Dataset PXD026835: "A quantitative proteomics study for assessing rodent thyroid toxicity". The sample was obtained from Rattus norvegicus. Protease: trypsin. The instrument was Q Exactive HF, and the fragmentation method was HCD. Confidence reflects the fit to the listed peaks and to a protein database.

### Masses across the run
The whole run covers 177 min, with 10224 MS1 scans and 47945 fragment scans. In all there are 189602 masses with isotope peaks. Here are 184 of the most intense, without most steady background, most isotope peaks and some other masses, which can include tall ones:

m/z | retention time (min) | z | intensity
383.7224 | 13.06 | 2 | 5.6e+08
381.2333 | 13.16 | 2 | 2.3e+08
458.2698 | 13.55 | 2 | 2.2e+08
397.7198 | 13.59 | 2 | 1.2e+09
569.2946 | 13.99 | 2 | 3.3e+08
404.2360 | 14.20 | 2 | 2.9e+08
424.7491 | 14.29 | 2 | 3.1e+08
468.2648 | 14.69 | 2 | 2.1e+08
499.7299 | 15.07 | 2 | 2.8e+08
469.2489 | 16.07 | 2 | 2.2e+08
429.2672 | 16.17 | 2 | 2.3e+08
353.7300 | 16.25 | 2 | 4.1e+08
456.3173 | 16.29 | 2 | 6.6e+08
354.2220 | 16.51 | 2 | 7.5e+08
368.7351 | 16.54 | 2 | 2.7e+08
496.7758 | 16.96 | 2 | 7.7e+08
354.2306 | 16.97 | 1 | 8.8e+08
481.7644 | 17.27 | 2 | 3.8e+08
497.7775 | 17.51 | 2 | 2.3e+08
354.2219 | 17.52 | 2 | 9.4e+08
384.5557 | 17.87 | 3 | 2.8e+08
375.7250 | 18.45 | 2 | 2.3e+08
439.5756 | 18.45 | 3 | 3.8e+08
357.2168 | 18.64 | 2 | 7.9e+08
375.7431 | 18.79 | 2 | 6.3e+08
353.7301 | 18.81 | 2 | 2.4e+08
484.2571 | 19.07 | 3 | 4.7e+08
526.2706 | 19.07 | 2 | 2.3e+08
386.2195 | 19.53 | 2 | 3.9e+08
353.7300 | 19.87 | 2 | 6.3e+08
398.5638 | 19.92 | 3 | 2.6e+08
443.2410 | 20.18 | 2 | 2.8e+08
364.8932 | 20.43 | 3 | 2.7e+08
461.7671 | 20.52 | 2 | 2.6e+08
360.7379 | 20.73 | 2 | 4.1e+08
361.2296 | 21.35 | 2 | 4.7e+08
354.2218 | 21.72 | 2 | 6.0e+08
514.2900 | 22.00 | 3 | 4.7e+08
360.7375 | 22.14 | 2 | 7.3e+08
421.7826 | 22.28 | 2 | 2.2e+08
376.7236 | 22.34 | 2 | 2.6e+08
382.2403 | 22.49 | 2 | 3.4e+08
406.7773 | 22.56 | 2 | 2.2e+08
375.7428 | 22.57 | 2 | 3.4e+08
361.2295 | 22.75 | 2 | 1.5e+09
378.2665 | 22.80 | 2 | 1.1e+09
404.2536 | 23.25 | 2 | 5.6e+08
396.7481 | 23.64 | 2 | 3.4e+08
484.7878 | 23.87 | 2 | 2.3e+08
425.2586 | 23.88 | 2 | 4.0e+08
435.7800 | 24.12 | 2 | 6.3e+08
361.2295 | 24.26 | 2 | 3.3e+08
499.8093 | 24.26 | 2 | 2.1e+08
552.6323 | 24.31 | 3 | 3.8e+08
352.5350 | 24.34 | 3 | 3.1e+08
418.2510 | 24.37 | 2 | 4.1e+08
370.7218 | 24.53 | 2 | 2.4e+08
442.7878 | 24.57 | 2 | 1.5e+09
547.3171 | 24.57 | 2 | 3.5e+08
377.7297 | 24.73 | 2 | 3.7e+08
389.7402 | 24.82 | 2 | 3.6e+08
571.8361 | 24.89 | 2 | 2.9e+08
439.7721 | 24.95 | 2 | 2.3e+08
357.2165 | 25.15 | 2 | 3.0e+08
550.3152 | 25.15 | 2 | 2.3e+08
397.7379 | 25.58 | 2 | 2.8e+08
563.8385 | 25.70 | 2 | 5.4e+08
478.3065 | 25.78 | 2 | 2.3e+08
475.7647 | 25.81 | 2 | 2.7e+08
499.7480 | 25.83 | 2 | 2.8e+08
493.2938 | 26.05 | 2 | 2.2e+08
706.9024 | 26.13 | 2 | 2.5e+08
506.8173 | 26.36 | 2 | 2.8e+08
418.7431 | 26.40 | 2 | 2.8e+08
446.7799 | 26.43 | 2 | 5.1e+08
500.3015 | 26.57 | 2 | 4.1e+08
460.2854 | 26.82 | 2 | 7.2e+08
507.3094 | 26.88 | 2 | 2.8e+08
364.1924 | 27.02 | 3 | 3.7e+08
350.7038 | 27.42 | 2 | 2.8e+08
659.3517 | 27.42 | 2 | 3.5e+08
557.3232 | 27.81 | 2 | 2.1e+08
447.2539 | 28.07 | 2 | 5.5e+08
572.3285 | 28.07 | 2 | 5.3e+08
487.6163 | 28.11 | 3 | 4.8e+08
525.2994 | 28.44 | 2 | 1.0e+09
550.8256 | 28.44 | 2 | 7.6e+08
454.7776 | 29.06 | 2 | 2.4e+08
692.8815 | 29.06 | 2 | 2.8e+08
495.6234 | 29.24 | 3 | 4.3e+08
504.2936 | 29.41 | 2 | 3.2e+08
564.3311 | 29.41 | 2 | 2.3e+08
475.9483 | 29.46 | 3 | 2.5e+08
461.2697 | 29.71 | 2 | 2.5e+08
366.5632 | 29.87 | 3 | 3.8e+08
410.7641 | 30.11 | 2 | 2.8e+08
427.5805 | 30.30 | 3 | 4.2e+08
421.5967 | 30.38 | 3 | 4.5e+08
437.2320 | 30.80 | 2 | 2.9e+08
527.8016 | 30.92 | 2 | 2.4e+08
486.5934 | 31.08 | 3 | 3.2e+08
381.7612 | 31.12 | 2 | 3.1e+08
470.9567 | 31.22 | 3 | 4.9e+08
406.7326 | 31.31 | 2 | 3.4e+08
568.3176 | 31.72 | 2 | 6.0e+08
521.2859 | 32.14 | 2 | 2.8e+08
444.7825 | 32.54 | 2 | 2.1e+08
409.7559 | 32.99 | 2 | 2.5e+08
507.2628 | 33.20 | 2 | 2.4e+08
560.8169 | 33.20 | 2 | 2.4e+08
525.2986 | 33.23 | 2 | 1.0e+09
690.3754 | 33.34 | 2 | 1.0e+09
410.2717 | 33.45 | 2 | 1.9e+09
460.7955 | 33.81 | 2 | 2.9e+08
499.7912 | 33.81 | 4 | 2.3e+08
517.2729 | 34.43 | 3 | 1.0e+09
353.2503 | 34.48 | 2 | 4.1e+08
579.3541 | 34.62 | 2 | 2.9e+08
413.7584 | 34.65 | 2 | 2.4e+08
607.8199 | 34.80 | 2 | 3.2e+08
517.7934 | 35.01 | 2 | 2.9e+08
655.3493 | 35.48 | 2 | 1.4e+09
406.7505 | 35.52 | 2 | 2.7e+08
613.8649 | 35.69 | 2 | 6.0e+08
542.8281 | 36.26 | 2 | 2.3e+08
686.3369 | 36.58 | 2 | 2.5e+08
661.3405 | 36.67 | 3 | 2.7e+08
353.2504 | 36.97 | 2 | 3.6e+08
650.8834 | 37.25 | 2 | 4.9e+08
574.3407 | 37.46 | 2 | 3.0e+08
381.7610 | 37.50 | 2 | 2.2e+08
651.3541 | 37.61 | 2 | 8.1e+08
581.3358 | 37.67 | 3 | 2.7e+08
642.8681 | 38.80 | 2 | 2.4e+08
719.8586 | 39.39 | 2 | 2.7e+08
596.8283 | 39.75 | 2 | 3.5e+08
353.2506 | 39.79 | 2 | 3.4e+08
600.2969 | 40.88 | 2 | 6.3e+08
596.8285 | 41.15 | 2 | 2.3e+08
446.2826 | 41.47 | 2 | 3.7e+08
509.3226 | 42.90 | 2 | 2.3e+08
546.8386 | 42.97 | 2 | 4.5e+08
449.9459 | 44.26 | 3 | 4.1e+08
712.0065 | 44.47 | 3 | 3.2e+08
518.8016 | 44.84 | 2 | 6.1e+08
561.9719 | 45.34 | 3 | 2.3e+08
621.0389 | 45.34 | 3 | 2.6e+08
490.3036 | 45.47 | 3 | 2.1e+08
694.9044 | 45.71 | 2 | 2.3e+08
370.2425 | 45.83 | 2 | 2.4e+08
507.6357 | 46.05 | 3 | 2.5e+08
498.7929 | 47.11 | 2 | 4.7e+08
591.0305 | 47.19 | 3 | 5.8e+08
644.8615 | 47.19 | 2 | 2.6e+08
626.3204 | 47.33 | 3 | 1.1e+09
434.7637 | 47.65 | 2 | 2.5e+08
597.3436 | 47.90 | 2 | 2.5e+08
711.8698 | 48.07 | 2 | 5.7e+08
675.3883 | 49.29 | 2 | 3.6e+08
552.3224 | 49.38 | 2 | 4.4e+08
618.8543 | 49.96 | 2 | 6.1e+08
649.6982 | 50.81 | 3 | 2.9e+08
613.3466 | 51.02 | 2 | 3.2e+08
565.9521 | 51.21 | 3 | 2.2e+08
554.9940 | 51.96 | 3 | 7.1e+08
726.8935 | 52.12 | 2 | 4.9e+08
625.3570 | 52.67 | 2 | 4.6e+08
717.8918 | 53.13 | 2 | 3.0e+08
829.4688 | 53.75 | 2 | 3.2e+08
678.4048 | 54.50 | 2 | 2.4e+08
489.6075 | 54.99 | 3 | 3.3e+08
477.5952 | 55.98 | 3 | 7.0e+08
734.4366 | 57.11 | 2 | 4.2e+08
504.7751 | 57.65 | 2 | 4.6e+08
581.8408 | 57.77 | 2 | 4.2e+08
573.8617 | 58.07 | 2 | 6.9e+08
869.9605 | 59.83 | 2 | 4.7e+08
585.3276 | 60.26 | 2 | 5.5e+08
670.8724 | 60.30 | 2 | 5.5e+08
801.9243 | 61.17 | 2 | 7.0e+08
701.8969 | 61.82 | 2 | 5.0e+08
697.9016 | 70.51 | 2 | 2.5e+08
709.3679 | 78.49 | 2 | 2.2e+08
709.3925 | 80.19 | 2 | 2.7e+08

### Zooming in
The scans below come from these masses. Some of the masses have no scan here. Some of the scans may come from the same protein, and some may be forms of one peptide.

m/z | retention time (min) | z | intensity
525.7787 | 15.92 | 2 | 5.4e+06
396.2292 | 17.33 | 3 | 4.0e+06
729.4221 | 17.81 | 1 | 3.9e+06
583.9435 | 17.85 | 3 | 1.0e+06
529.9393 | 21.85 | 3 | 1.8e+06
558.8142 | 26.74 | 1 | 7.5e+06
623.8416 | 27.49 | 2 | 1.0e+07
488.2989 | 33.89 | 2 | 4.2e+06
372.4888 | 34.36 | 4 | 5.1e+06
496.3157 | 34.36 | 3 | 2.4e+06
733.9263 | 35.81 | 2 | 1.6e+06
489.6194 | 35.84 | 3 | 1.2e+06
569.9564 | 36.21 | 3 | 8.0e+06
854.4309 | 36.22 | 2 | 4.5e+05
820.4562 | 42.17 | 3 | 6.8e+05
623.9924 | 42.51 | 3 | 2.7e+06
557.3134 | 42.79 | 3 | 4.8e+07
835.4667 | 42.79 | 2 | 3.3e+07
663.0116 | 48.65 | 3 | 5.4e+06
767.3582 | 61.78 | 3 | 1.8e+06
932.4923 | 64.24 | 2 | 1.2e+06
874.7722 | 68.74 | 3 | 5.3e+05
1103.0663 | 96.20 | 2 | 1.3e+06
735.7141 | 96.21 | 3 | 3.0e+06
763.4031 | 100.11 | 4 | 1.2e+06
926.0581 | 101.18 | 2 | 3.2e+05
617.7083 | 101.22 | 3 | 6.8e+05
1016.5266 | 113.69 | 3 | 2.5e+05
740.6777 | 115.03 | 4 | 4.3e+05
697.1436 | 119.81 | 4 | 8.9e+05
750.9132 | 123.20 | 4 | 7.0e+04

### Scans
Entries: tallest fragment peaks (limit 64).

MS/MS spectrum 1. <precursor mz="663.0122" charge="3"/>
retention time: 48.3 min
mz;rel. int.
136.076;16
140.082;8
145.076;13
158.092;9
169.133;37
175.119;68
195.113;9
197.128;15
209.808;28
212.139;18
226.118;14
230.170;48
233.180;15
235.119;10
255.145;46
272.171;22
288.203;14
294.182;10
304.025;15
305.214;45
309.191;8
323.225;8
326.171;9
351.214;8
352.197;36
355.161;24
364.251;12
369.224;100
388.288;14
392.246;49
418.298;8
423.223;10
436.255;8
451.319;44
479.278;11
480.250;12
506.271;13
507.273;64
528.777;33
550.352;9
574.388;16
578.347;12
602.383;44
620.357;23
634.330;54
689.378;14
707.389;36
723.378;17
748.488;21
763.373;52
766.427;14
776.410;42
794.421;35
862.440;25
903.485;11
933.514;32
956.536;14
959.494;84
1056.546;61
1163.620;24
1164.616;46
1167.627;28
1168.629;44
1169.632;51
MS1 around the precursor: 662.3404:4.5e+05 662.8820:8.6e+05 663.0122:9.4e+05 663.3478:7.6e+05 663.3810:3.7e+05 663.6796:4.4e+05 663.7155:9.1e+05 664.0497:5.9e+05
Marked peaks:
  175.12 y(1)
  272.17 y(2)
  506.27 y(4)
  634.33 y(6)
  763.37 y(7)
  862.44 y(8)
  959.49 y(9)
  480.25 y(9)²⁺
  1056.55 y(10)
  528.78 y(10)²⁺
  392.25 b(1)
  507.27 b(2)
  620.36 b(3)
  707.39 b(4)
  794.42 b(5)
  158.09 y(1)-NH3
  255.15 y(2)-NH3
  689.38 b(4)-H2O
  776.41 b(5)-H2O
  364.25 a(1)
  479.28 a(2)
  766.43 a(5)
  169.13 int. PV-CO
  195.11 int. PP
  197.13 int. PV
  235.12 int. HP
  294.18 int. PPV
  326.17 int. PVE
  423.22 int. PPVE
  136.08 immonium Y
  305.21 whole tag
Proposed peptide: (tmtpro)-SDISSHPPVEGAYAPR
Confidence: 0.99
Likely interfering peptide: (tmtpro)-SPLPQEPPR (2+, m/z 662.88): y(3) 369.22, b(3) 602.38, y(6) 723.38, y(8) 933.51, b(6) 956.54

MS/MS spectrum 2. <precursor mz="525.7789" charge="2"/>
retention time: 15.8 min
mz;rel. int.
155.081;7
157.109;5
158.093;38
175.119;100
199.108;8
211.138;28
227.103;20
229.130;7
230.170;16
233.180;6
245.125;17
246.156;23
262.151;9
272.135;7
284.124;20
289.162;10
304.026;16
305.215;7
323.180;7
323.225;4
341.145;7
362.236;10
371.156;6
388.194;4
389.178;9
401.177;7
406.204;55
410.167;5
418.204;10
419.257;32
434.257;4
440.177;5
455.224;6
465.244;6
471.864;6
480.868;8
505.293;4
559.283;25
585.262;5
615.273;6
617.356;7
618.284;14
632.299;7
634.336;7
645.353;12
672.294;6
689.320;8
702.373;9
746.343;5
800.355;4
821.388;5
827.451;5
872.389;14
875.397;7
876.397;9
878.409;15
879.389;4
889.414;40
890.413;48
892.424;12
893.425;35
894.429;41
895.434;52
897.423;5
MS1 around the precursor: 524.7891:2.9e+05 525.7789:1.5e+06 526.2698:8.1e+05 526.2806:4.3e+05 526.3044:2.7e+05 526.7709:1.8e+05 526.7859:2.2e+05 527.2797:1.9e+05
Marked peaks:
  175.12 y(1)
  262.15 y(2)
  406.20 y(4)
  632.30 y(6)
  689.32 y(7)
  362.24 b(1)
  419.26 b(2)
  645.35 b(4)
  702.37 b(5)
  157.11 y(1)-H2O
  158.09 y(1)-NH3
  245.13 y(2)-NH3
  388.19 y(4)-H2O
  389.18 y(4)-NH3
  615.27 y(6)-NH3
  672.29 y(7)-NH3
  617.36 a(4)
  284.12 int. GPE
  341.15 int. GPEG
  371.16 int. PEGS
  305.22 whole tag
Proposed peptide: (tmtpro)-GGPEGSSR
Confidence: 0.99

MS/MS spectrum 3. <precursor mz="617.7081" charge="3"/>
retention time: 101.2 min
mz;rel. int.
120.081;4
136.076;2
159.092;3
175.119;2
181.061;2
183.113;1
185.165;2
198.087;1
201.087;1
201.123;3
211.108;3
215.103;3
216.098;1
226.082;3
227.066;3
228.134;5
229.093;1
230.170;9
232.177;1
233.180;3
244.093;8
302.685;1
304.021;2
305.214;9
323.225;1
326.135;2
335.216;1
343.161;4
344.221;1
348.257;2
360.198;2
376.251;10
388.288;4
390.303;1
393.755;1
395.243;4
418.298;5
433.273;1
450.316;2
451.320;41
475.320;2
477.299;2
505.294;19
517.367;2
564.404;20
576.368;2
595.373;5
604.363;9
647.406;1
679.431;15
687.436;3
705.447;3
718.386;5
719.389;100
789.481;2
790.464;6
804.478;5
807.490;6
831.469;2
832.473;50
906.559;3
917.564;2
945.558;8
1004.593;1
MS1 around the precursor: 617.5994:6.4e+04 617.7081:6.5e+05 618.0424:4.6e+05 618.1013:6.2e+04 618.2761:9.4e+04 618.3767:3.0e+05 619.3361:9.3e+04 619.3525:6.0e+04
Marked peaks:
  451.32 y(1)
  564.40 y(2)
  679.43 y(3)
  807.49 y(4)
  906.56 y(5)
  376.25 b(1)
  505.29 b(2)
  604.36 b(3)
  719.39 b(4)
  832.47 b(5)
  945.56 b(6)
  789.48 y(4)-H2O
  790.46 y(4)-NH3
  395.24 y(4)-H2O²⁺
  348.26 a(1)
  477.30 a(2)
  576.37 a(3)
  804.48 a(5)
  917.56 a(6)
  215.10 int. VD
  216.10 int. QD-CO
  228.13 int. VQ
  244.09 int. QD
  343.16 int. VQD
  305.21 whole tag
Proposed peptide: (tmtpro)-AEVDLIVQDLK(tmtpro)
Confidence: 0.99

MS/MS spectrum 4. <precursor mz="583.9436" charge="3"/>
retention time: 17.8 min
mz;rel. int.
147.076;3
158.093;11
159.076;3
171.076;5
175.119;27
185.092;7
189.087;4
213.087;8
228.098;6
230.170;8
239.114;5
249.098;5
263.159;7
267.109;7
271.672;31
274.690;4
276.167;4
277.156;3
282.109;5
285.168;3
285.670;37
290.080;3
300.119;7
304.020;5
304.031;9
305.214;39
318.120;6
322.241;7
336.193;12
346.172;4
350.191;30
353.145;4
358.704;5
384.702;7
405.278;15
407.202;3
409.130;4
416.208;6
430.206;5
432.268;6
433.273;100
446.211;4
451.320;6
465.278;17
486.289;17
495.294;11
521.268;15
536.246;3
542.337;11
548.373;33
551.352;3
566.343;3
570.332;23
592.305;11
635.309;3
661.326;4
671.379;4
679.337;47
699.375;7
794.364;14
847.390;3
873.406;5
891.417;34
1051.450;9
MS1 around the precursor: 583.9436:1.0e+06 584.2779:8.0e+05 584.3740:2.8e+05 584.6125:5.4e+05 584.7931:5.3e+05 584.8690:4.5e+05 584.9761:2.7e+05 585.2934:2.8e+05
Marked peaks:
  175.12 y(1)
  276.17 y(2)
  521.27 y(5)
  592.31 y(6)
  679.34 y(7)
  794.36 y(8)
  891.42 y(9)
  446.21 y(9)²⁺
  1051.45 y(10)
  433.27 b(1)
  570.33 b(2)
  285.67 b(2)²⁺
  699.38 b(3)
  350.19 b(3)²⁺
  430.21 b(4)²⁺
  536.25 b(6)²⁺
  158.09 y(1)-NH3
  346.17 y(3)-NH3
  661.33 y(7)-H2O
  873.41 y(9)-H2O
  277.16 b(2)-NH3²⁺
  405.28 a(1)
  542.34 a(2)
  671.38 a(3)
  159.08 int. SA
  171.08 int. TS-H2O
  185.09 int. PD-CO
  189.09 int. TS
  213.09 int. PD
  239.11 int. HE-CO
  249.10 int. HE-H2O
  267.11 int. HE
  282.11 int. PDS-H2O
  290.08 int. EC(cam)
  300.12 int. PDS
  305.21 whole tag
Proposed peptide: (tmtpro)-QHEC(cam)PDSAGTSTR
Confidence: 0.99

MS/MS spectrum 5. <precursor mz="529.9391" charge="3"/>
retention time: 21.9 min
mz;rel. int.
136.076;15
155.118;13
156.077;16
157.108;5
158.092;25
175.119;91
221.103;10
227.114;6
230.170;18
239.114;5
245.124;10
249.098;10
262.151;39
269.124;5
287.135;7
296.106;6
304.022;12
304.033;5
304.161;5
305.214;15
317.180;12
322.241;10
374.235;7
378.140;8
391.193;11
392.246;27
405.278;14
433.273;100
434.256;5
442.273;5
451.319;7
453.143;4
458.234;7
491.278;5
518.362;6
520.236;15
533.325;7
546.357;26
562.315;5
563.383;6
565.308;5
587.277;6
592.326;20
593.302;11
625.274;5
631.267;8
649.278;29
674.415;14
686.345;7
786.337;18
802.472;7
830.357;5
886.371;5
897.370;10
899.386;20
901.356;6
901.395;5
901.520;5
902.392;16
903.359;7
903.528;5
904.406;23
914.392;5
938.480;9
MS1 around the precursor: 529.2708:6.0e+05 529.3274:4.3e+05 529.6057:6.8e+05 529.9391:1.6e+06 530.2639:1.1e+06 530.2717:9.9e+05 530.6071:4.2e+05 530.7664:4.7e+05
Marked peaks:
  175.12 y(1)
  262.15 y(2)
  391.19 y(3)
  520.24 y(4)
  649.28 y(5)
  786.34 y(6)
  914.39 y(7)
  433.27 b(1)
  546.36 b(2)
  674.42 b(3)
  802.47 b(4)
  157.11 y(1)-H2O
  158.09 y(1)-NH3
  245.12 y(2)-NH3
  631.27 y(5)-H2O
  897.37 y(7)-NH3
  405.28 a(1)
  518.36 a(2)
  305.21 whole tag
Proposed peptide: (tmtpro)-QLQQHEEESR
Confidence: 0.99

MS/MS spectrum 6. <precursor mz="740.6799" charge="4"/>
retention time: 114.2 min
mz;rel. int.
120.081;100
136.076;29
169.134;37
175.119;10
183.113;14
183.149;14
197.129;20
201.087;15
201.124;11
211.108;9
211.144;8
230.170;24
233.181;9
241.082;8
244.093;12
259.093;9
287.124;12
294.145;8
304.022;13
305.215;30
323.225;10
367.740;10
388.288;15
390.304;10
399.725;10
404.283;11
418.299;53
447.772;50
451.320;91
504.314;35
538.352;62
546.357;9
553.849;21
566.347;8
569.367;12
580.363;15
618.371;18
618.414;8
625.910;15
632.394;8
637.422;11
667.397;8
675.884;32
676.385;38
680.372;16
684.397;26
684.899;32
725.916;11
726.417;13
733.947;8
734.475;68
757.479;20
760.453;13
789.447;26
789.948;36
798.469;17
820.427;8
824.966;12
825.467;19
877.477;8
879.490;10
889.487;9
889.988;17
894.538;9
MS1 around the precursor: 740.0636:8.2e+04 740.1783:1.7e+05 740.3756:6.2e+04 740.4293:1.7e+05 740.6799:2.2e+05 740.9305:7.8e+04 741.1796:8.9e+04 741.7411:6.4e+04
Marked peaks:
  451.32 y(1)
  538.35 y(2)
  637.42 y(3)
  734.48 y(4)
  367.74 y(4)²⁺
  418.30 b(1)
  757.48 b(4)
  894.54 b(5)
  447.77 b(5)²⁺
  504.31 b(6)²⁺
  553.85 b(7)²⁺
  618.37 b(8)²⁺
  675.88 b(9)²⁺
  789.45 b(11)²⁺
  824.97 b(12)²⁺
  889.49 b(13)²⁺
  390.30 a(1)
  169.13 int. VP-CO
  183.11 int. VT-H2O
  183.15 int. PL-CO
  197.13 int. VP
  201.09 int. AE
  201.12 int. VT
  211.14 int. PL
  244.09 int. DQ
  120.08 immonium F
  305.22 whole tag
  676.39 b(9)²⁺ M+1
  789.95 b(11)²⁺ M+1
  825.47 b(12)²⁺ M+1
  889.99 b(13)²⁺ M+1
Proposed peptide: (tmtpro)-LPLEHLVEDQVAEVTFVPVSK(tmtpro) picked at isotope +2
Confidence: 0.99

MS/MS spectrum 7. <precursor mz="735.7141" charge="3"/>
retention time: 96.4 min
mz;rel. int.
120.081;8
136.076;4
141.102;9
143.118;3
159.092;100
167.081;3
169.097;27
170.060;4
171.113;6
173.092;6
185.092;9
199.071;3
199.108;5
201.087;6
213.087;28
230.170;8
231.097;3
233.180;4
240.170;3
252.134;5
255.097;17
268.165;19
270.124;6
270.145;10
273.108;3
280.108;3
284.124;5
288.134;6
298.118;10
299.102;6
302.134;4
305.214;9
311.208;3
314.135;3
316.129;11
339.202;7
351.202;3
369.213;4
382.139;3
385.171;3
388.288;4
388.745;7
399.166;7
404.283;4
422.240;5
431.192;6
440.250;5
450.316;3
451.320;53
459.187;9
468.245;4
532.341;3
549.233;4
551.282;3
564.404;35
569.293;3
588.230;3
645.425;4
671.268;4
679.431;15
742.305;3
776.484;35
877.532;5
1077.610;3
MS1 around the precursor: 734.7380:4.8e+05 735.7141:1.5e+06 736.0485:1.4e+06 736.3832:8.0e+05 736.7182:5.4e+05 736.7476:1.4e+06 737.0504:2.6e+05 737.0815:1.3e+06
Marked peaks:
  451.32 y(1)
  564.40 y(2)
  679.43 y(3)
  776.48 y(4)
  388.75 y(4)²⁺
  877.53 y(5)
  1077.61 y(7)
  273.11 b(2)
  459.19 b(3)
  588.23 b(4)
  255.10 b(2)-H2O
  671.27 b(5)-H2O
  742.31 b(6)-H2O
  431.19 a(3)
  141.10 int. PA-CO
  143.12 int. AV-CO
  169.10 int. PA
  171.11 int. AV
  173.09 int. TA
  185.09 int. PD-CO
  199.11 int. TP
  201.09 int. AE
  213.09 int. PD
  231.10 int. ET
  252.13 int. ATP-H2O
  268.17 int. PAV
  270.15 int. ATP
  284.12 int. ETA-H2O
  288.13 int. EW-CO
  298.12 int. EW-H2O
  302.13 int. ETA
  314.14 int. TPD
  316.13 int. EW
  339.20 int. PAVA
  369.21 int. TPAV
  468.25 int. PAVAE
  569.29 int. PAVAET
  159.09 immonium W
  305.21 whole tag
Proposed peptide: (ac)-TEWETATPAVAETPDIK(tmtpro)
Confidence: 0.99

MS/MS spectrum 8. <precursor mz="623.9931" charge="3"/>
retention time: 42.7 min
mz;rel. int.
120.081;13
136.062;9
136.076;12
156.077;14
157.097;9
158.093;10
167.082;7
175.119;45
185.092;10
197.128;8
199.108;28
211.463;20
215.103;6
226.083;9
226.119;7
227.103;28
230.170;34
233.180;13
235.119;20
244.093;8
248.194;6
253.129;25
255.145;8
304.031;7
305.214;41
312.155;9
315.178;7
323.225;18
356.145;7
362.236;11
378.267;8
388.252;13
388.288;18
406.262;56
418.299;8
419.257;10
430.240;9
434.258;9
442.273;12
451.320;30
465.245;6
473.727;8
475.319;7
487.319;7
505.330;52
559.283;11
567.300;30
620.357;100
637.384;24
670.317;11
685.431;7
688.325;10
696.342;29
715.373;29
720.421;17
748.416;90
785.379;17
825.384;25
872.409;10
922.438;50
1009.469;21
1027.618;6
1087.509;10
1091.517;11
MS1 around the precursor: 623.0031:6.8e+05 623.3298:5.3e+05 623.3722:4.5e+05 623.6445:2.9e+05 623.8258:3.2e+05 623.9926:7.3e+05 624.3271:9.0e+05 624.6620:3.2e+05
Marked peaks:
  156.08 y(1)
  253.13 y(2)
  567.30 y(5)
  696.34 y(6)
  825.38 y(7)
  922.44 y(8)
  1009.47 y(9)
  406.26 b(1)
  505.33 b(2)
  620.36 b(3)
  748.42 b(4)
  235.12 y(2)-H2O
  487.32 b(2)-H2O
  378.27 a(1)
  720.42 a(4)
  157.10 int. SP-CO
  167.08 int. SP-H2O
  185.09 int. SP
  199.11 int. PE-CO
  215.10 int. VD
  227.10 int. PE
  244.09 int. DQ
  315.18 int. GTR
  356.15 int. PEE
  670.32 int. PEEGTR
  305.21 whole tag
Proposed peptide: (tmtpro)-TVDQISPEEGTRPH
Confidence: 0.99

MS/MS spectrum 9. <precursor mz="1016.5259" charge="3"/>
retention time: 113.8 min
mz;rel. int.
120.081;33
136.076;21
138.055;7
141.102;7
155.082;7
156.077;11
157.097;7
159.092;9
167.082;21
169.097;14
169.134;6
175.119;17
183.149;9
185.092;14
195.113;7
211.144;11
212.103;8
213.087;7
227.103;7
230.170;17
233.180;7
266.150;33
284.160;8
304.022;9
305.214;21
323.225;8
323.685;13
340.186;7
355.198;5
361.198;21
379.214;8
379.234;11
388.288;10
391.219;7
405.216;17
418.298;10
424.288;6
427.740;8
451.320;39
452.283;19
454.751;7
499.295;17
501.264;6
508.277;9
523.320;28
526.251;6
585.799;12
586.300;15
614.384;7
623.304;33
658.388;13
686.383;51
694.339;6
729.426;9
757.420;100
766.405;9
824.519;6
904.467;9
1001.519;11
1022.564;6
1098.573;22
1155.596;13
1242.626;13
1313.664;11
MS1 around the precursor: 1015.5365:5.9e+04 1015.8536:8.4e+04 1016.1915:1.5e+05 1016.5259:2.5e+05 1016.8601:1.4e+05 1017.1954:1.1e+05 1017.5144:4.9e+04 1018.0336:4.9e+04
Marked peaks:
  175.12 y(1)
  361.20 y(2)
  904.47 y(7)
  1001.52 y(8)
  501.26 y(8)²⁺
  1098.57 y(9)
  1155.60 y(10)
  1242.63 y(11)
  1313.66 y(12)
  452.28 b(1)
  523.32 b(2)
  686.38 b(3)
  757.42 b(4)
  1022.56 b(7)
  586.30 y(4)-NH3
  424.29 a(1)
  658.39 a(3)
  729.43 a(4)
  141.10 int. AP-CO
  155.08 int. GP
  157.10 int. PS-CO
  167.08 int. PS-H2O
  169.10 int. AP
  185.09 int. PS
  195.11 int. PP
  266.15 int. APP
  284.16 int. PSV
  355.20 int. APSV
  379.23 int. PPAL
  508.28 int. PPALE
  526.25 int. PALED
  623.30 int. PPALED
  120.08 immonium F
  136.08 immonium Y
  159.09 immonium W
  305.21 whole tag
Proposed peptide: (tmtpro)-FAYAPPALEDAPSVASGPPPFGLEWR picked at isotope +1
Confidence: 0.99

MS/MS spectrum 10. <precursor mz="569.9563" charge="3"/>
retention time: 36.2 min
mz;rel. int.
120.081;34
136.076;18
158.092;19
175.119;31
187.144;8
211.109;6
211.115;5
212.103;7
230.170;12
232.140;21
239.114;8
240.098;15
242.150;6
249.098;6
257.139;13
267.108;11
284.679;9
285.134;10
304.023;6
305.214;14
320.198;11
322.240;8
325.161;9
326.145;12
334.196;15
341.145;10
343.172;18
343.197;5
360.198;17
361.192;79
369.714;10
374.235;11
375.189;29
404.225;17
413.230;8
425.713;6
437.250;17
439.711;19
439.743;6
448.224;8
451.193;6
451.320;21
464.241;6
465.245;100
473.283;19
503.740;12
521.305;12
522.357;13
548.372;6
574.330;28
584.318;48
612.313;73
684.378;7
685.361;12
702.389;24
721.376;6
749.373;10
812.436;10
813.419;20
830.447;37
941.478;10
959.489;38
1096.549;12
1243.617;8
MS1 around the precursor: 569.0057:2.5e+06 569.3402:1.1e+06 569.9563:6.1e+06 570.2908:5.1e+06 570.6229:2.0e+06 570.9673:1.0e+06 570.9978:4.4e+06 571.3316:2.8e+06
Marked peaks:
  175.12 y(1)
  232.14 y(2)
  360.20 y(3)
  473.28 y(4)
  574.33 y(5)
  702.39 y(6)
  830.45 y(7)
  959.49 y(8)
  1096.55 y(9)
  1243.62 y(10)
  465.25 b(1)
  612.31 b(2)
  749.37 b(3)
  375.19 b(3)²⁺
  439.71 b(4)²⁺
  503.74 b(5)²⁺
  158.09 y(1)-NH3
  343.17 y(3)-NH3
  684.38 y(6)-H2O
  685.36 y(6)-NH3
  812.44 y(7)-H2O
  813.42 y(7)-NH3
  941.48 y(8)-H2O
  437.25 a(1)
  584.32 a(2)
  721.38 a(3)
  239.11 int. HE-CO
  242.15 int. LQ
  249.10 int. HE-H2O
  257.14 int. FH-CO
  267.11 int. HE
  285.13 int. FH
  343.20 int. QTL
  120.08 immonium F
  305.21 whole tag
Proposed peptide: (tmtpro)-C(cam)FHEQQTLQGR
Confidence: 0.99

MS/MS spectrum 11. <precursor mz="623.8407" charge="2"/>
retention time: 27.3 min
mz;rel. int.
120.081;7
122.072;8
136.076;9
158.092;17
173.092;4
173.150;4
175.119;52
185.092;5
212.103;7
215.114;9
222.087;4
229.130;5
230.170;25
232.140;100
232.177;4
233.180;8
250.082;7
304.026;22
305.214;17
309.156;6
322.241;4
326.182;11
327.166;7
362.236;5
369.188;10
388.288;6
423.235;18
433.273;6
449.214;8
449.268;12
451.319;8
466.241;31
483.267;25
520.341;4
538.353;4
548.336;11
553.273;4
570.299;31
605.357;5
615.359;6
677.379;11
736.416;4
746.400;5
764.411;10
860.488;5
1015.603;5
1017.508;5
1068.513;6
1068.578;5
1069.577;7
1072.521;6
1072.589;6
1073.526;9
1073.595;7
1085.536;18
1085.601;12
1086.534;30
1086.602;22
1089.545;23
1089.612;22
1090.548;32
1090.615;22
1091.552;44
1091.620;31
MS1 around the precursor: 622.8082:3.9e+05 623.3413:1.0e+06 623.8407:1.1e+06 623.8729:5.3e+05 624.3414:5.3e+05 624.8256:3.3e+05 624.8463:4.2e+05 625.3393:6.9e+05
Marked peaks:
  175.12 y(1)
  483.27 y(4)
  570.30 y(5)
  362.24 b(1)
  449.27 b(2)
  548.34 b(3)
  677.38 b(4)
  764.41 b(5)
  158.09 y(1)-NH3
  369.19 y(3)-NH3
  466.24 y(4)-NH3
  553.27 y(5)-NH3
  746.40 b(5)-H2O
  520.34 a(3)
  736.42 a(5)
  309.16 int. PPN
  305.21 whole tag
Proposed peptide: (tmtpro)-GSVESPPNR
Confidence: 0.99

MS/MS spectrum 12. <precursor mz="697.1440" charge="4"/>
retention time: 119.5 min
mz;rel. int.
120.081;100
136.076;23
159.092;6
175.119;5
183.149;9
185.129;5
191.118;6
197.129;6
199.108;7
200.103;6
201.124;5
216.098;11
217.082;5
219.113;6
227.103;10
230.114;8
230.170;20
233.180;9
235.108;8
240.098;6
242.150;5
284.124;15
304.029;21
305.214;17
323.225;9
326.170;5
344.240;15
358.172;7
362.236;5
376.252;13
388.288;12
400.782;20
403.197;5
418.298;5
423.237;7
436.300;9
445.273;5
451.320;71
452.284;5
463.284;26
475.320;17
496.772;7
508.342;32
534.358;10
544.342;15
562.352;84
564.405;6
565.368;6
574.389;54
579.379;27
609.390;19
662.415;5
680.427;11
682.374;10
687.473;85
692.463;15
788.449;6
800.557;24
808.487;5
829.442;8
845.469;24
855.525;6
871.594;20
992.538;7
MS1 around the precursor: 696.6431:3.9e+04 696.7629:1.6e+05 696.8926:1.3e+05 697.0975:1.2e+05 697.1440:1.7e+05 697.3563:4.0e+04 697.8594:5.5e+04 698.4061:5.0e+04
Marked peaks: none made
Proposed peptide: unknown
A peptide near this m/z would explain some peaks: (tmtpro)-GLVLIAFSQYLQK(tmtpro) (3+, m/z 696.76): y(1) 451.32, b(2) 475.32, b(3) 574.39, y(2) 579.38, b(4) 687.47, y(3) 692.46, b(5) 800.56, y(4) 855.53, b(6) 871.59

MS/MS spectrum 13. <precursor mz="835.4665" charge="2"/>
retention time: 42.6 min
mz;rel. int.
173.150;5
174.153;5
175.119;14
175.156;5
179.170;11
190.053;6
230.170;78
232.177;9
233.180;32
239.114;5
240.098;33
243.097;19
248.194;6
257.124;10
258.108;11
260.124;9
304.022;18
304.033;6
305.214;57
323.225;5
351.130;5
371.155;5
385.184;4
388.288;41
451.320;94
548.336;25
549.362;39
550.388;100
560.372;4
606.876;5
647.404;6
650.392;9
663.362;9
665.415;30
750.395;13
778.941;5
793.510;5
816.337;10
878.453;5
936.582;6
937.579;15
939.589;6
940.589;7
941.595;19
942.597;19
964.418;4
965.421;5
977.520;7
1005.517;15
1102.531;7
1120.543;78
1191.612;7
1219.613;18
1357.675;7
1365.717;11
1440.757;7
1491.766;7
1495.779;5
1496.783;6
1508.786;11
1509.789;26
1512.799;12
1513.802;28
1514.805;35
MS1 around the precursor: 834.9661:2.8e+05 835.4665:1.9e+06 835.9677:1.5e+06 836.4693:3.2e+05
Marked peaks:
  451.32 y(1)
  550.39 y(2)
  665.42 y(3)
  549.36 y(4)²⁺
  606.88 y(5)²⁺
  650.39 y(6)²⁺
  778.94 y(8)²⁺
  243.10 b(2)
  371.16 b(3)
  1005.52 b(6)
  1120.54 b(7)
  1219.61 b(8)
  647.40 y(3)-H2O
  1102.53 b(7)-H2O
  977.52 a(6)
  1191.61 a(8)
  663.36 int. DK(tmtpro)D
  750.40 int. SDK(tmtpro)D
  305.21 whole tag
Proposed peptide: (ac)-AEQSDK(tmtpro)DVK(tmtpro)
Confidence: 0.99

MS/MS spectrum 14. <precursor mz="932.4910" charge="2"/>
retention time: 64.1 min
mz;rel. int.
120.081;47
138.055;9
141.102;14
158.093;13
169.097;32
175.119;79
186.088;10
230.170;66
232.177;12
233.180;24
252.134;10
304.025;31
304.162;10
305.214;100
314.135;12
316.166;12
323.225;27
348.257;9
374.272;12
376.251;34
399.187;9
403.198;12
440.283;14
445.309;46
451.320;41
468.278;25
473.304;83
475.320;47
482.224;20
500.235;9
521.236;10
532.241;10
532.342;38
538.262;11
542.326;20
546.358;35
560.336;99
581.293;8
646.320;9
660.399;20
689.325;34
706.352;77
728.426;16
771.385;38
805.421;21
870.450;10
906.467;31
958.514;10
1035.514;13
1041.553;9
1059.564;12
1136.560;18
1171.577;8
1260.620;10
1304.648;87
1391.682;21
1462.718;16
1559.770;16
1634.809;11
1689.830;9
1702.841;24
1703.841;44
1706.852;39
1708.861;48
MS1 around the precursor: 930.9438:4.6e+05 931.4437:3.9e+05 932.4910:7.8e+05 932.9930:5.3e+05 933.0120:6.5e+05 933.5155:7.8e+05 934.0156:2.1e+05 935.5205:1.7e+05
Marked peaks:
  175.12 y(1)
  304.16 y(2)
  538.26 y(4)
  706.35 y(6)
  805.42 y(7)
  906.47 y(8)
  1035.51 y(9)
  1136.56 y(10)
  1304.65 y(12)
  1391.68 y(13)
  1462.72 y(14)
  473.30 b(2)
  560.34 b(3)
  728.43 b(5)
  958.51 b(7)
  1059.56 b(8)
  158.09 y(1)-NH3
  521.24 y(4)-NH3
  689.33 y(6)-NH3
  542.33 b(3)-H2O
  1041.55 b(8)-H2O
  374.27 a(1)
  445.31 a(2)
  532.34 a(3)
  141.10 int. PA-CO
  169.10 int. PA
  316.17 int. PAF
  399.19 int. PATE
  403.20 int. PAFS
  500.24 int. PATET
  532.24 int. PAFSE
  120.08 immonium F
  305.21 whole tag
Proposed peptide: (tmtpro)-PASPATETVPAFSER
Confidence: 0.99

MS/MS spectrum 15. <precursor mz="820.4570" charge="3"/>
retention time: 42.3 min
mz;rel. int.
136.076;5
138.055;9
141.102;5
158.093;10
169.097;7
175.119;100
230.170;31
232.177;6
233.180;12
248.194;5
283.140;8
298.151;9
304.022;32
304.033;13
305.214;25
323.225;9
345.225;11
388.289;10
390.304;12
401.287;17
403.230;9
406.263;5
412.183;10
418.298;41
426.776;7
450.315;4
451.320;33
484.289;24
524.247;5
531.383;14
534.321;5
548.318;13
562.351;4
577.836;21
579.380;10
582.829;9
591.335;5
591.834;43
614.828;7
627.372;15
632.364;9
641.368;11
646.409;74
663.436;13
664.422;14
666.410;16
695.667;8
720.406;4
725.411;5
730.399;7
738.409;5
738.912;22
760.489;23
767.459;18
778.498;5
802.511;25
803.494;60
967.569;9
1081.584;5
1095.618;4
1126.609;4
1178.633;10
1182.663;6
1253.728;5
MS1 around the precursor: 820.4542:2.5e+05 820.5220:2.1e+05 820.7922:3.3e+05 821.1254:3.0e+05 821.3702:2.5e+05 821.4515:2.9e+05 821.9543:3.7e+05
Marked peaks:
  451.32 y(1)
  579.38 y(2)
  666.41 y(3)
  767.46 y(4)
  1081.58 y(7)
  1178.63 y(8)
  426.78 b(2)²⁺
  967.57 b(3)
  484.29 b(3)²⁺
  548.32 b(4)²⁺
  1182.66 b(5)
  591.83 b(5)²⁺
  641.37 b(6)²⁺
  725.41 b(8)²⁺
  562.35 y(2)-NH3
  582.83 b(5)-H2O²⁺
  632.36 b(6)-H2O²⁺
  283.14 int. PAN
  412.18 int. PANE
  305.21 whole tag
Proposed peptide: (tmtpro)-K(tmtpro)DDQSVPANETSQK(tmtpro)
Confidence: 0.99

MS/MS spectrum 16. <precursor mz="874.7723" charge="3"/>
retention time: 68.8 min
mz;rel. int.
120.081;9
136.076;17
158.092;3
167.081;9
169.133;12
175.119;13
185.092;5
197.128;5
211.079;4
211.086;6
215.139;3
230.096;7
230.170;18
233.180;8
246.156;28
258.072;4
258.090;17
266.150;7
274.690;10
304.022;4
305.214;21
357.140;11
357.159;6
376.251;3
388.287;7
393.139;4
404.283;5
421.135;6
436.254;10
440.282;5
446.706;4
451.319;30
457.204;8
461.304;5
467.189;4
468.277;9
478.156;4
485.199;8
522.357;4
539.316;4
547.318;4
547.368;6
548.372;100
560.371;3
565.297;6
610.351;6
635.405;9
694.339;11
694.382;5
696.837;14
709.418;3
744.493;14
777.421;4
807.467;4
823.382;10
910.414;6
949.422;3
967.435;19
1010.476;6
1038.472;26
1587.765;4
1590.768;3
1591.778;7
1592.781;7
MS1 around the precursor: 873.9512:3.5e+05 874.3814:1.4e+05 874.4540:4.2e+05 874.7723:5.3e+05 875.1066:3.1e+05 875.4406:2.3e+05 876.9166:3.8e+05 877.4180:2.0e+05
Marked peaks:
  451.32 y(1)
  548.37 y(2)
  274.69 y(2)²⁺
  744.49 y(4)
  436.25 b(1)
  565.30 b(2)
  694.34 b(3)
  823.38 b(4)
  910.41 b(5)
  967.44 b(6)
  1038.47 b(7)
  949.42 b(6)-H2O
  1010.48 a(7)
  357.14 int. PSGN(deam)
  357.16 int. PC(cam)V
  485.20 int. PSGN(deam)GA
  305.21 whole tag
Proposed peptide: (tmtpro)-MEEESGAPC(cam)VPSGN(deam)GAPVPK(tmtpro)
Confidence: 0.90

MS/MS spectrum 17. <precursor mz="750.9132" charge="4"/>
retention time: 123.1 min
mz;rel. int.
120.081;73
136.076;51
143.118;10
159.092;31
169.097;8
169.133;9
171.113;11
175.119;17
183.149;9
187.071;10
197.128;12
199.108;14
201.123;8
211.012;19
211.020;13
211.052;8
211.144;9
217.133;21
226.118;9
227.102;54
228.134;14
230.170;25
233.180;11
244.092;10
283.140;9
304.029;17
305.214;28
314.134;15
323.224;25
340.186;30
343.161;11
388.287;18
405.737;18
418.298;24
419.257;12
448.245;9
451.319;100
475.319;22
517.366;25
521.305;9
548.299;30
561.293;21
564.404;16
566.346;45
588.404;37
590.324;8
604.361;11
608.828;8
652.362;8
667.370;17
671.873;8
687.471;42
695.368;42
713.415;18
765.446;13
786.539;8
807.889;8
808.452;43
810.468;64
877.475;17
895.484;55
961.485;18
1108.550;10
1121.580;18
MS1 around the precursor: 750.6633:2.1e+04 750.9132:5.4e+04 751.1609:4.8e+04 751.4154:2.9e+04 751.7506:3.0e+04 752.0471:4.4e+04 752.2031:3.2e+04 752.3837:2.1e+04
Marked peaks:
  451.32 y(1)
  566.35 y(2)
  713.42 y(3)
  810.47 y(4)
  405.74 y(4)²⁺
  419.26 b(1)
  548.30 b(2)
  695.37 b(3)
  808.45 b(4)
  895.48 b(5)
  1121.58 b(7)
  877.48 b(5)-H2O
  667.37 a(3)
  143.12 int. VA-CO
  171.11 int. VA
  183.15 int. LP-CO
  187.07 int. AD
  199.11 int. PE-CO
  201.12 int. LS
  211.14 int. LP
  227.10 int. PE
  314.13 int. SPE
  340.19 int. PEL
  120.08 immonium F
  305.21 whole tag
Proposed peptide: (tmtpro)-NEFLSPELVAAASAVADSLPFDK(tmtpro) picked at isotope +1
Confidence: 0.90

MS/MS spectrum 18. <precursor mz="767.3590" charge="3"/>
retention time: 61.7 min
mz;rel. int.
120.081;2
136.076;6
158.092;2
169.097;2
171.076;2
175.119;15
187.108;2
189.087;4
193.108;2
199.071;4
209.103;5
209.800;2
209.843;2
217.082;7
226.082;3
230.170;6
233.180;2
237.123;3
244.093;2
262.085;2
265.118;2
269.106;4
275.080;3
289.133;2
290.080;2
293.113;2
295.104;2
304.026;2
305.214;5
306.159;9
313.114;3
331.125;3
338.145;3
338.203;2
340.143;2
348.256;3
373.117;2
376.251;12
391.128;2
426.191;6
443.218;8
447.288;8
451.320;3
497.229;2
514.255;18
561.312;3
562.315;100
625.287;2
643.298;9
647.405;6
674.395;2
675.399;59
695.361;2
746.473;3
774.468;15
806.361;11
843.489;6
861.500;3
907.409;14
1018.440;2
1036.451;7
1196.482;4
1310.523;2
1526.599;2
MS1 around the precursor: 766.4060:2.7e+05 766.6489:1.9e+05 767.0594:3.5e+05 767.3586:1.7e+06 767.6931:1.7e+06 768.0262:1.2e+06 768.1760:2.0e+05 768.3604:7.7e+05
Marked peaks:
  175.12 y(1)
  306.16 y(2)
  443.22 y(3)
  514.26 y(4)
  643.30 y(5)
  806.36 y(6)
  907.41 y(7)
  1036.45 y(8)
  1196.48 y(9)
  1310.52 y(10)
  1526.60 y(12)
  376.25 b(1)
  447.29 b(2)
  562.32 b(3)
  675.40 b(4)
  774.47 b(5)
  861.50 b(6)
  158.09 y(1)-NH3
  289.13 y(2)-NH3
  426.19 y(3)-NH3
  497.23 y(4)-NH3
  625.29 y(5)-H2O
  1018.44 y(8)-H2O
  843.49 b(6)-H2O
  348.26 a(1)
  647.41 a(4)
  746.47 a(5)
  169.10 int. VS-H2O
  187.11 int. VS
  189.09 int. SE-CO
  199.07 int. SE-H2O
  209.10 int. AH
  217.08 int. SE
  226.08 int. EN-H2O
  237.12 int. TY-CO
  244.09 int. EN
  262.09 int. C(cam)E-CO
  265.12 int. TY
  269.11 int. HM
  275.08 int. NC(cam)
  290.08 int. C(cam)E
  293.11 int. YE
  313.11 int. SEN-H2O
  331.13 int. SEN
  338.15 int. EAH
  340.14 int. AHM
  373.12 int. C(cam)ET-H2O
  391.13 int. C(cam)ET
  136.08 immonium Y
  305.21 whole tag
Proposed peptide: (tmtpro)-AADLVSENC(cam)ETYEAHMR
Confidence: 0.99

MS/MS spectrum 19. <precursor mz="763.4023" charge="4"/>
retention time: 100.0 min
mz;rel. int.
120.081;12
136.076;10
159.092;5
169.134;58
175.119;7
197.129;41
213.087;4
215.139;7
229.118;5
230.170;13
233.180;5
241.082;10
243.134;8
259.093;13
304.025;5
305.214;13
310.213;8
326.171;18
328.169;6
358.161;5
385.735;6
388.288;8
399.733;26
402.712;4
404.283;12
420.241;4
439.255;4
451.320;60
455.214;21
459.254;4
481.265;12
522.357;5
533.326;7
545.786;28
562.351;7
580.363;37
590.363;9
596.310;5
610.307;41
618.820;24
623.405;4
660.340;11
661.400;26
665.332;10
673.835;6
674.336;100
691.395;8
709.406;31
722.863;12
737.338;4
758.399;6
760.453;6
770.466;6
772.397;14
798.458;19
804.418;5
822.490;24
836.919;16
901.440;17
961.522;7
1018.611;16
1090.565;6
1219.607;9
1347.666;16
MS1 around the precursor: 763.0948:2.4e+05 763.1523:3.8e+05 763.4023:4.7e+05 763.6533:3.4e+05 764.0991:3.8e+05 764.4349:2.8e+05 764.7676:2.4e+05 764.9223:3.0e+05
Marked peaks:
  451.32 y(1)
  580.36 y(2)
  709.41 y(3)
  822.49 y(4)
  1018.61 y(6)
  404.28 b(1)
  590.36 b(2)
  661.40 b(3)
  798.46 b(4)
  399.73 b(4)²⁺
  961.52 b(5)
  481.27 b(5)²⁺
  1090.57 b(6)
  545.79 b(6)²⁺
  1219.61 b(7)
  610.31 b(7)²⁺
  1347.67 b(8)
  674.34 b(8)²⁺
  722.86 b(9)²⁺
  772.40 b(10)²⁺
  836.92 b(11)²⁺
  901.44 b(12)²⁺
  562.35 y(2)-H2O
  691.40 y(3)-H2O
  665.33 b(8)-H2O²⁺
  770.47 a(4)
  169.13 int. PV-CO
  197.13 int. PV
  215.14 int. LE-CO
  229.12 int. VE
  241.08 int. EE-H2O
  243.13 int. LE
  259.09 int. EE
  310.21 int. PVL
  326.17 int. PVE
  328.17 int. VMP
  358.16 int. VEE
  439.26 int. PVLE
  455.21 int. PVEE
  136.08 immonium Y
  159.09 immonium W
  305.21 whole tag
Proposed peptide: (tmtpro)-VWAHYEEQPVEEVMPVLEEK(tmtpro) picked at isotope +1
Confidence: 0.99

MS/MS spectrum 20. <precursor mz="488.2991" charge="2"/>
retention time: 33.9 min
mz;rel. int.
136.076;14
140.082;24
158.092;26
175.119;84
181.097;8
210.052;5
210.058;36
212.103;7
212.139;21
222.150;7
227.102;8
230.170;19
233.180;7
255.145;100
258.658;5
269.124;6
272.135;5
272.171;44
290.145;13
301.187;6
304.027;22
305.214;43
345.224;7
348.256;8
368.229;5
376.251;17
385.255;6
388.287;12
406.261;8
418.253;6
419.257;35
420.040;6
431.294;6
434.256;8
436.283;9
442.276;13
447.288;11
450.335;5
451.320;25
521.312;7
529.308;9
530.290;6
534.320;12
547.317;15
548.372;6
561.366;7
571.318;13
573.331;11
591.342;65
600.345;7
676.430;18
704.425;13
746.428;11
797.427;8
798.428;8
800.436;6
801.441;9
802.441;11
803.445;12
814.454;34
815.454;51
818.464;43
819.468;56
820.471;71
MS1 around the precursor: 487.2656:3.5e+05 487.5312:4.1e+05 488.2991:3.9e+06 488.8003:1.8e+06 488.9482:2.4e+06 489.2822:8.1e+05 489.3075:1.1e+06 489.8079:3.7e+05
Marked peaks:
  175.12 y(1)
  272.17 y(2)
  385.26 y(3)
  442.28 y(4)
  529.31 y(5)
  600.35 y(6)
  376.25 b(1)
  447.29 b(2)
  534.32 b(3)
  591.34 b(4)
  704.43 b(5)
  158.09 y(1)-NH3
  255.15 y(2)-NH3
  368.23 y(3)-NH3
  573.33 b(4)-H2O
  348.26 a(1)
  676.43 a(5)
  305.21 whole tag
Proposed peptide: (tmtpro)-AASGLPR
Confidence: 0.99

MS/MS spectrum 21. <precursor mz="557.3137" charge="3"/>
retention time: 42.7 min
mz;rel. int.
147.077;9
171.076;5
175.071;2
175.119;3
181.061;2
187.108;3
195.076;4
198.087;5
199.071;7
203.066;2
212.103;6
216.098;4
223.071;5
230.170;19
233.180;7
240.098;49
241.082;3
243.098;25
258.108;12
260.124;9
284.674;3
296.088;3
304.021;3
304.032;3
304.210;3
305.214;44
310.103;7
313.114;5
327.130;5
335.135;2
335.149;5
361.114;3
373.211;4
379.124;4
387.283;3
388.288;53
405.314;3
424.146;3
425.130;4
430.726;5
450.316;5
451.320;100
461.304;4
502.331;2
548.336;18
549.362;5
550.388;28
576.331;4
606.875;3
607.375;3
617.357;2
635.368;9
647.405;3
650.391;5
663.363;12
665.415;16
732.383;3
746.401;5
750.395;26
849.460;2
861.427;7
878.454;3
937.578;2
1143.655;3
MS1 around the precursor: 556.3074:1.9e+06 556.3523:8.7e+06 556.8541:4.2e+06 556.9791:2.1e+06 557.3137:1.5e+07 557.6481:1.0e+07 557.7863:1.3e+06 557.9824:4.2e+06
The same neutral mass as scan 13, at another charge and at about the same time. Shared peaks include that scan's b(2), y(1), y(2), y(3), y(4)²⁺, y(5)²⁺ and y(6)²⁺.
Marked peaks:
  451.32 y(1)
  550.39 y(2)
  665.42 y(3)
  549.36 y(4)²⁺
  606.88 y(5)²⁺
  650.39 y(6)²⁺
  243.10 b(2)
  647.41 y(3)-H2O
  617.36 int. SDK(tmtpro)-H2O
  635.37 int. SDK(tmtpro)
  663.36 int. DK(tmtpro)D
  750.40 int. SDK(tmtpro)D
  305.21 whole tag
  607.38 y(5)²⁺ M+1
Proposed peptide: (ac)-AEQSDK(tmtpro)DVK(tmtpro)
Confidence: 0.99

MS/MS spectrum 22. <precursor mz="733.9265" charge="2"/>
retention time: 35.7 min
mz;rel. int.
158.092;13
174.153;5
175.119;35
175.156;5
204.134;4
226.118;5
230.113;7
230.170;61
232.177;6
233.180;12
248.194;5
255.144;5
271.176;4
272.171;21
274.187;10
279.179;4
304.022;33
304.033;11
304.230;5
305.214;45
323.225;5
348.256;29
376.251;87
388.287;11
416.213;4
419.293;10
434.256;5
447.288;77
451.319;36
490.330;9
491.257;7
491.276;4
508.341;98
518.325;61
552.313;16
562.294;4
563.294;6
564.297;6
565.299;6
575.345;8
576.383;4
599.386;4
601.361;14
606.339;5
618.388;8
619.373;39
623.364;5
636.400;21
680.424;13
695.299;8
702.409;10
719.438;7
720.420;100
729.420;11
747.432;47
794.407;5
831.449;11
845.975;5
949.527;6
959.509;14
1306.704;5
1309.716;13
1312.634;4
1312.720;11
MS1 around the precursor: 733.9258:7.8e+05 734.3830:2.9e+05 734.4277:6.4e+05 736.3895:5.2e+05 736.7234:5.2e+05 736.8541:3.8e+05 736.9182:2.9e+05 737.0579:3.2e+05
Marked peaks:
  451.32 y(1)
  508.34 y(2)
  623.36 y(3)
  720.42 y(4)
  949.53 y(6)
  376.25 b(1)
  447.29 b(2)
  518.33 b(3)
  619.37 b(4)
  747.43 b(5)
  959.51 b(7)
  606.34 y(3)-NH3
  702.41 y(4)-H2O
  831.45 y(5)-NH3
  601.36 b(4)-H2O
  729.42 b(5)-H2O
  348.26 a(1)
  419.29 a(2)
  490.33 a(3)
  719.44 a(5)
  226.12 int. QP
  230.11 int. TQ
  305.21 whole tag
Proposed peptide: (tmtpro)-AAATQPDGK(tmtpro)
Confidence: 0.99

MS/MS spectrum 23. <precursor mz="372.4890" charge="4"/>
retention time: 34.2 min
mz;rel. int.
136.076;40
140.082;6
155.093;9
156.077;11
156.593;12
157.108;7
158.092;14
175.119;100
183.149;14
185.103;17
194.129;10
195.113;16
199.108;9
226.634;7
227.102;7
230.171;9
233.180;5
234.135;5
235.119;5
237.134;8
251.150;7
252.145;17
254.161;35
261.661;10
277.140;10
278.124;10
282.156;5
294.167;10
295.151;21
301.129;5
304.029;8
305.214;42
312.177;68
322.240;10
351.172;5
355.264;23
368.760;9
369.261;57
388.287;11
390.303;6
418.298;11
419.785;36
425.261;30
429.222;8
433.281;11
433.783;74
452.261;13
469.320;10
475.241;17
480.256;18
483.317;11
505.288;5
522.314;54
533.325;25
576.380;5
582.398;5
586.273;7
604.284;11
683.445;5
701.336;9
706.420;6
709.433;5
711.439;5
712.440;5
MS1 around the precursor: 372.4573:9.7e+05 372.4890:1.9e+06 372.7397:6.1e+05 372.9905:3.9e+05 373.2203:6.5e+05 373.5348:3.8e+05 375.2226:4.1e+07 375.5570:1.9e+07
Marked peaks:
  175.12 y(1)
  312.18 y(2)
  156.59 y(2)²⁺
  425.26 y(3)
  522.31 y(4)
  261.66 y(4)²⁺
  369.26 b(1)²⁺
  433.78 b(2)²⁺
  483.32 b(3)²⁺
  157.11 y(1)-H2O
  158.09 y(1)-NH3
  294.17 y(2)-H2O
  295.15 y(2)-NH3
  505.29 y(4)-NH3
  251.15 int. IH
  305.21 whole tag
Proposed peptide: (tmtpro)-K(tmtpro)EVPIHR
Confidence: 0.99

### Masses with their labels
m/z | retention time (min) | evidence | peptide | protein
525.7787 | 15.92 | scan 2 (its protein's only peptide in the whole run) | (tmtpro)-GGPEGSSR | Tapbp (rests on one peptide)
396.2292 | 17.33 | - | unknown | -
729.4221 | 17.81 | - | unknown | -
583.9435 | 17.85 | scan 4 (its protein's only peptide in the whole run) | (tmtpro)-QHEC(cam)PDSAGTSTR | Slc23a1 (rests on one peptide)
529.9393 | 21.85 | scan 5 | (tmtpro)-QLQQHEEESR | Mrps31
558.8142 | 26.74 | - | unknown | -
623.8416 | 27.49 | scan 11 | (tmtpro)-GSVESPPNR | Scly
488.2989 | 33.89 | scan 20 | (tmtpro)-AASGLPR | Scly
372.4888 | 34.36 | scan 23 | (tmtpro)-K(tmtpro)EVPIHR | Snd1
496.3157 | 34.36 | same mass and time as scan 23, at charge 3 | (tmtpro)-K(tmtpro)EVPIHR | Snd1
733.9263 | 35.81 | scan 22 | (tmtpro)-AAATQPDGK(tmtpro) | Snd1
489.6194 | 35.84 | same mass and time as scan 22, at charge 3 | (tmtpro)-AAATQPDGK(tmtpro) | Snd1
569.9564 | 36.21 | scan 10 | (tmtpro)-C(cam)FHEQQTLQGR | Scly
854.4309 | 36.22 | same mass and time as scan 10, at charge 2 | (tmtpro)-C(cam)FHEQQTLQGR | Scly
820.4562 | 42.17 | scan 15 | (tmtpro)-K(tmtpro)DDQSVPANETSQK(tmtpro) | Mrps31
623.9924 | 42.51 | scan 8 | (tmtpro)-TVDQISPEEGTRPH | Scly
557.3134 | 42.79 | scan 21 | (ac)-AEQSDK(tmtpro)DVK(tmtpro) | Cyb5a
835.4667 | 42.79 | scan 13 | (ac)-AEQSDK(tmtpro)DVK(tmtpro) | Cyb5a
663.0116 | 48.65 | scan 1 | (tmtpro)-SDISSHPPVEGAYAPR | Snd1
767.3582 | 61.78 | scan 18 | (tmtpro)-AADLVSENC(cam)ETYEAHMR | Scly
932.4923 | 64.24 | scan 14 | (tmtpro)-PASPATETVPAFSER | Snd1
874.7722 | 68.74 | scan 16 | (tmtpro)-MEEESGAPC(cam)VPSGN(deam)GAPVPK(tmtpro) | Hnrnpm
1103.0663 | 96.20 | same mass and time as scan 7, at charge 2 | (ac)-TEWETATPAVAETPDIK(tmtpro) | Rps5
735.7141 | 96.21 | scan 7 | (ac)-TEWETATPAVAETPDIK(tmtpro) | Rps5
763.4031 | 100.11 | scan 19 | (tmtpro)-VWAHYEEQPVEEVMPVLEEK(tmtpro) picked at isotope +1 | Snd1
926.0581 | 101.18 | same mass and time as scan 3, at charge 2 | (tmtpro)-AEVDLIVQDLK(tmtpro) | Scly
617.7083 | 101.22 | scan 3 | (tmtpro)-AEVDLIVQDLK(tmtpro) | Scly
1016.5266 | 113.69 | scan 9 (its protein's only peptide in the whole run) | (tmtpro)-FAYAPPALEDAPSVASGPPPFGLEWR picked at isotope +1 | Tapbp (rests on one peptide)
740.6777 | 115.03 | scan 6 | (tmtpro)-LPLEHLVEDQVAEVTFVPVSK(tmtpro) picked at isotope +2 | Scly
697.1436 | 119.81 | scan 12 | unknown | -
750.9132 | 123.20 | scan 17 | (tmtpro)-NEFLSPELVAAASAVADSLPFDK(tmtpro) picked at isotope +1 | Mrps31

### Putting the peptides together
- Scans 1, 14, 19, 22 and 23: 5 peptides of Staphylococcal nuclease domain-containing protein 1 (Snd1, Q66X93). These scans cover residues 62-70, 423-437, 496-502, 656-675 and 715-730 of its 909 residues.
- Scans 2 and 9: 2 peptides of TAP binding protein (Tapbp, A0ABK0LGP5). These scans cover residues 234-259 and 387-394 of its 515 residues.
- Scans 3, 6, 8, 10, 11, 18 and 20: 7 peptides of Selenocysteine lyase (Scly, Q68FT9). These scans cover residues 10-18, 101-125, 138-158, 209-215, 296-312 and 412-422 of its 432 residues.
- Scans 5, 15 and 17: 3 peptides of Small ribosomal subunit protein mS31 (Mrps31, B0BN56). These scans cover residues 61-74, 139-161 and 171-180 of its 387 residues.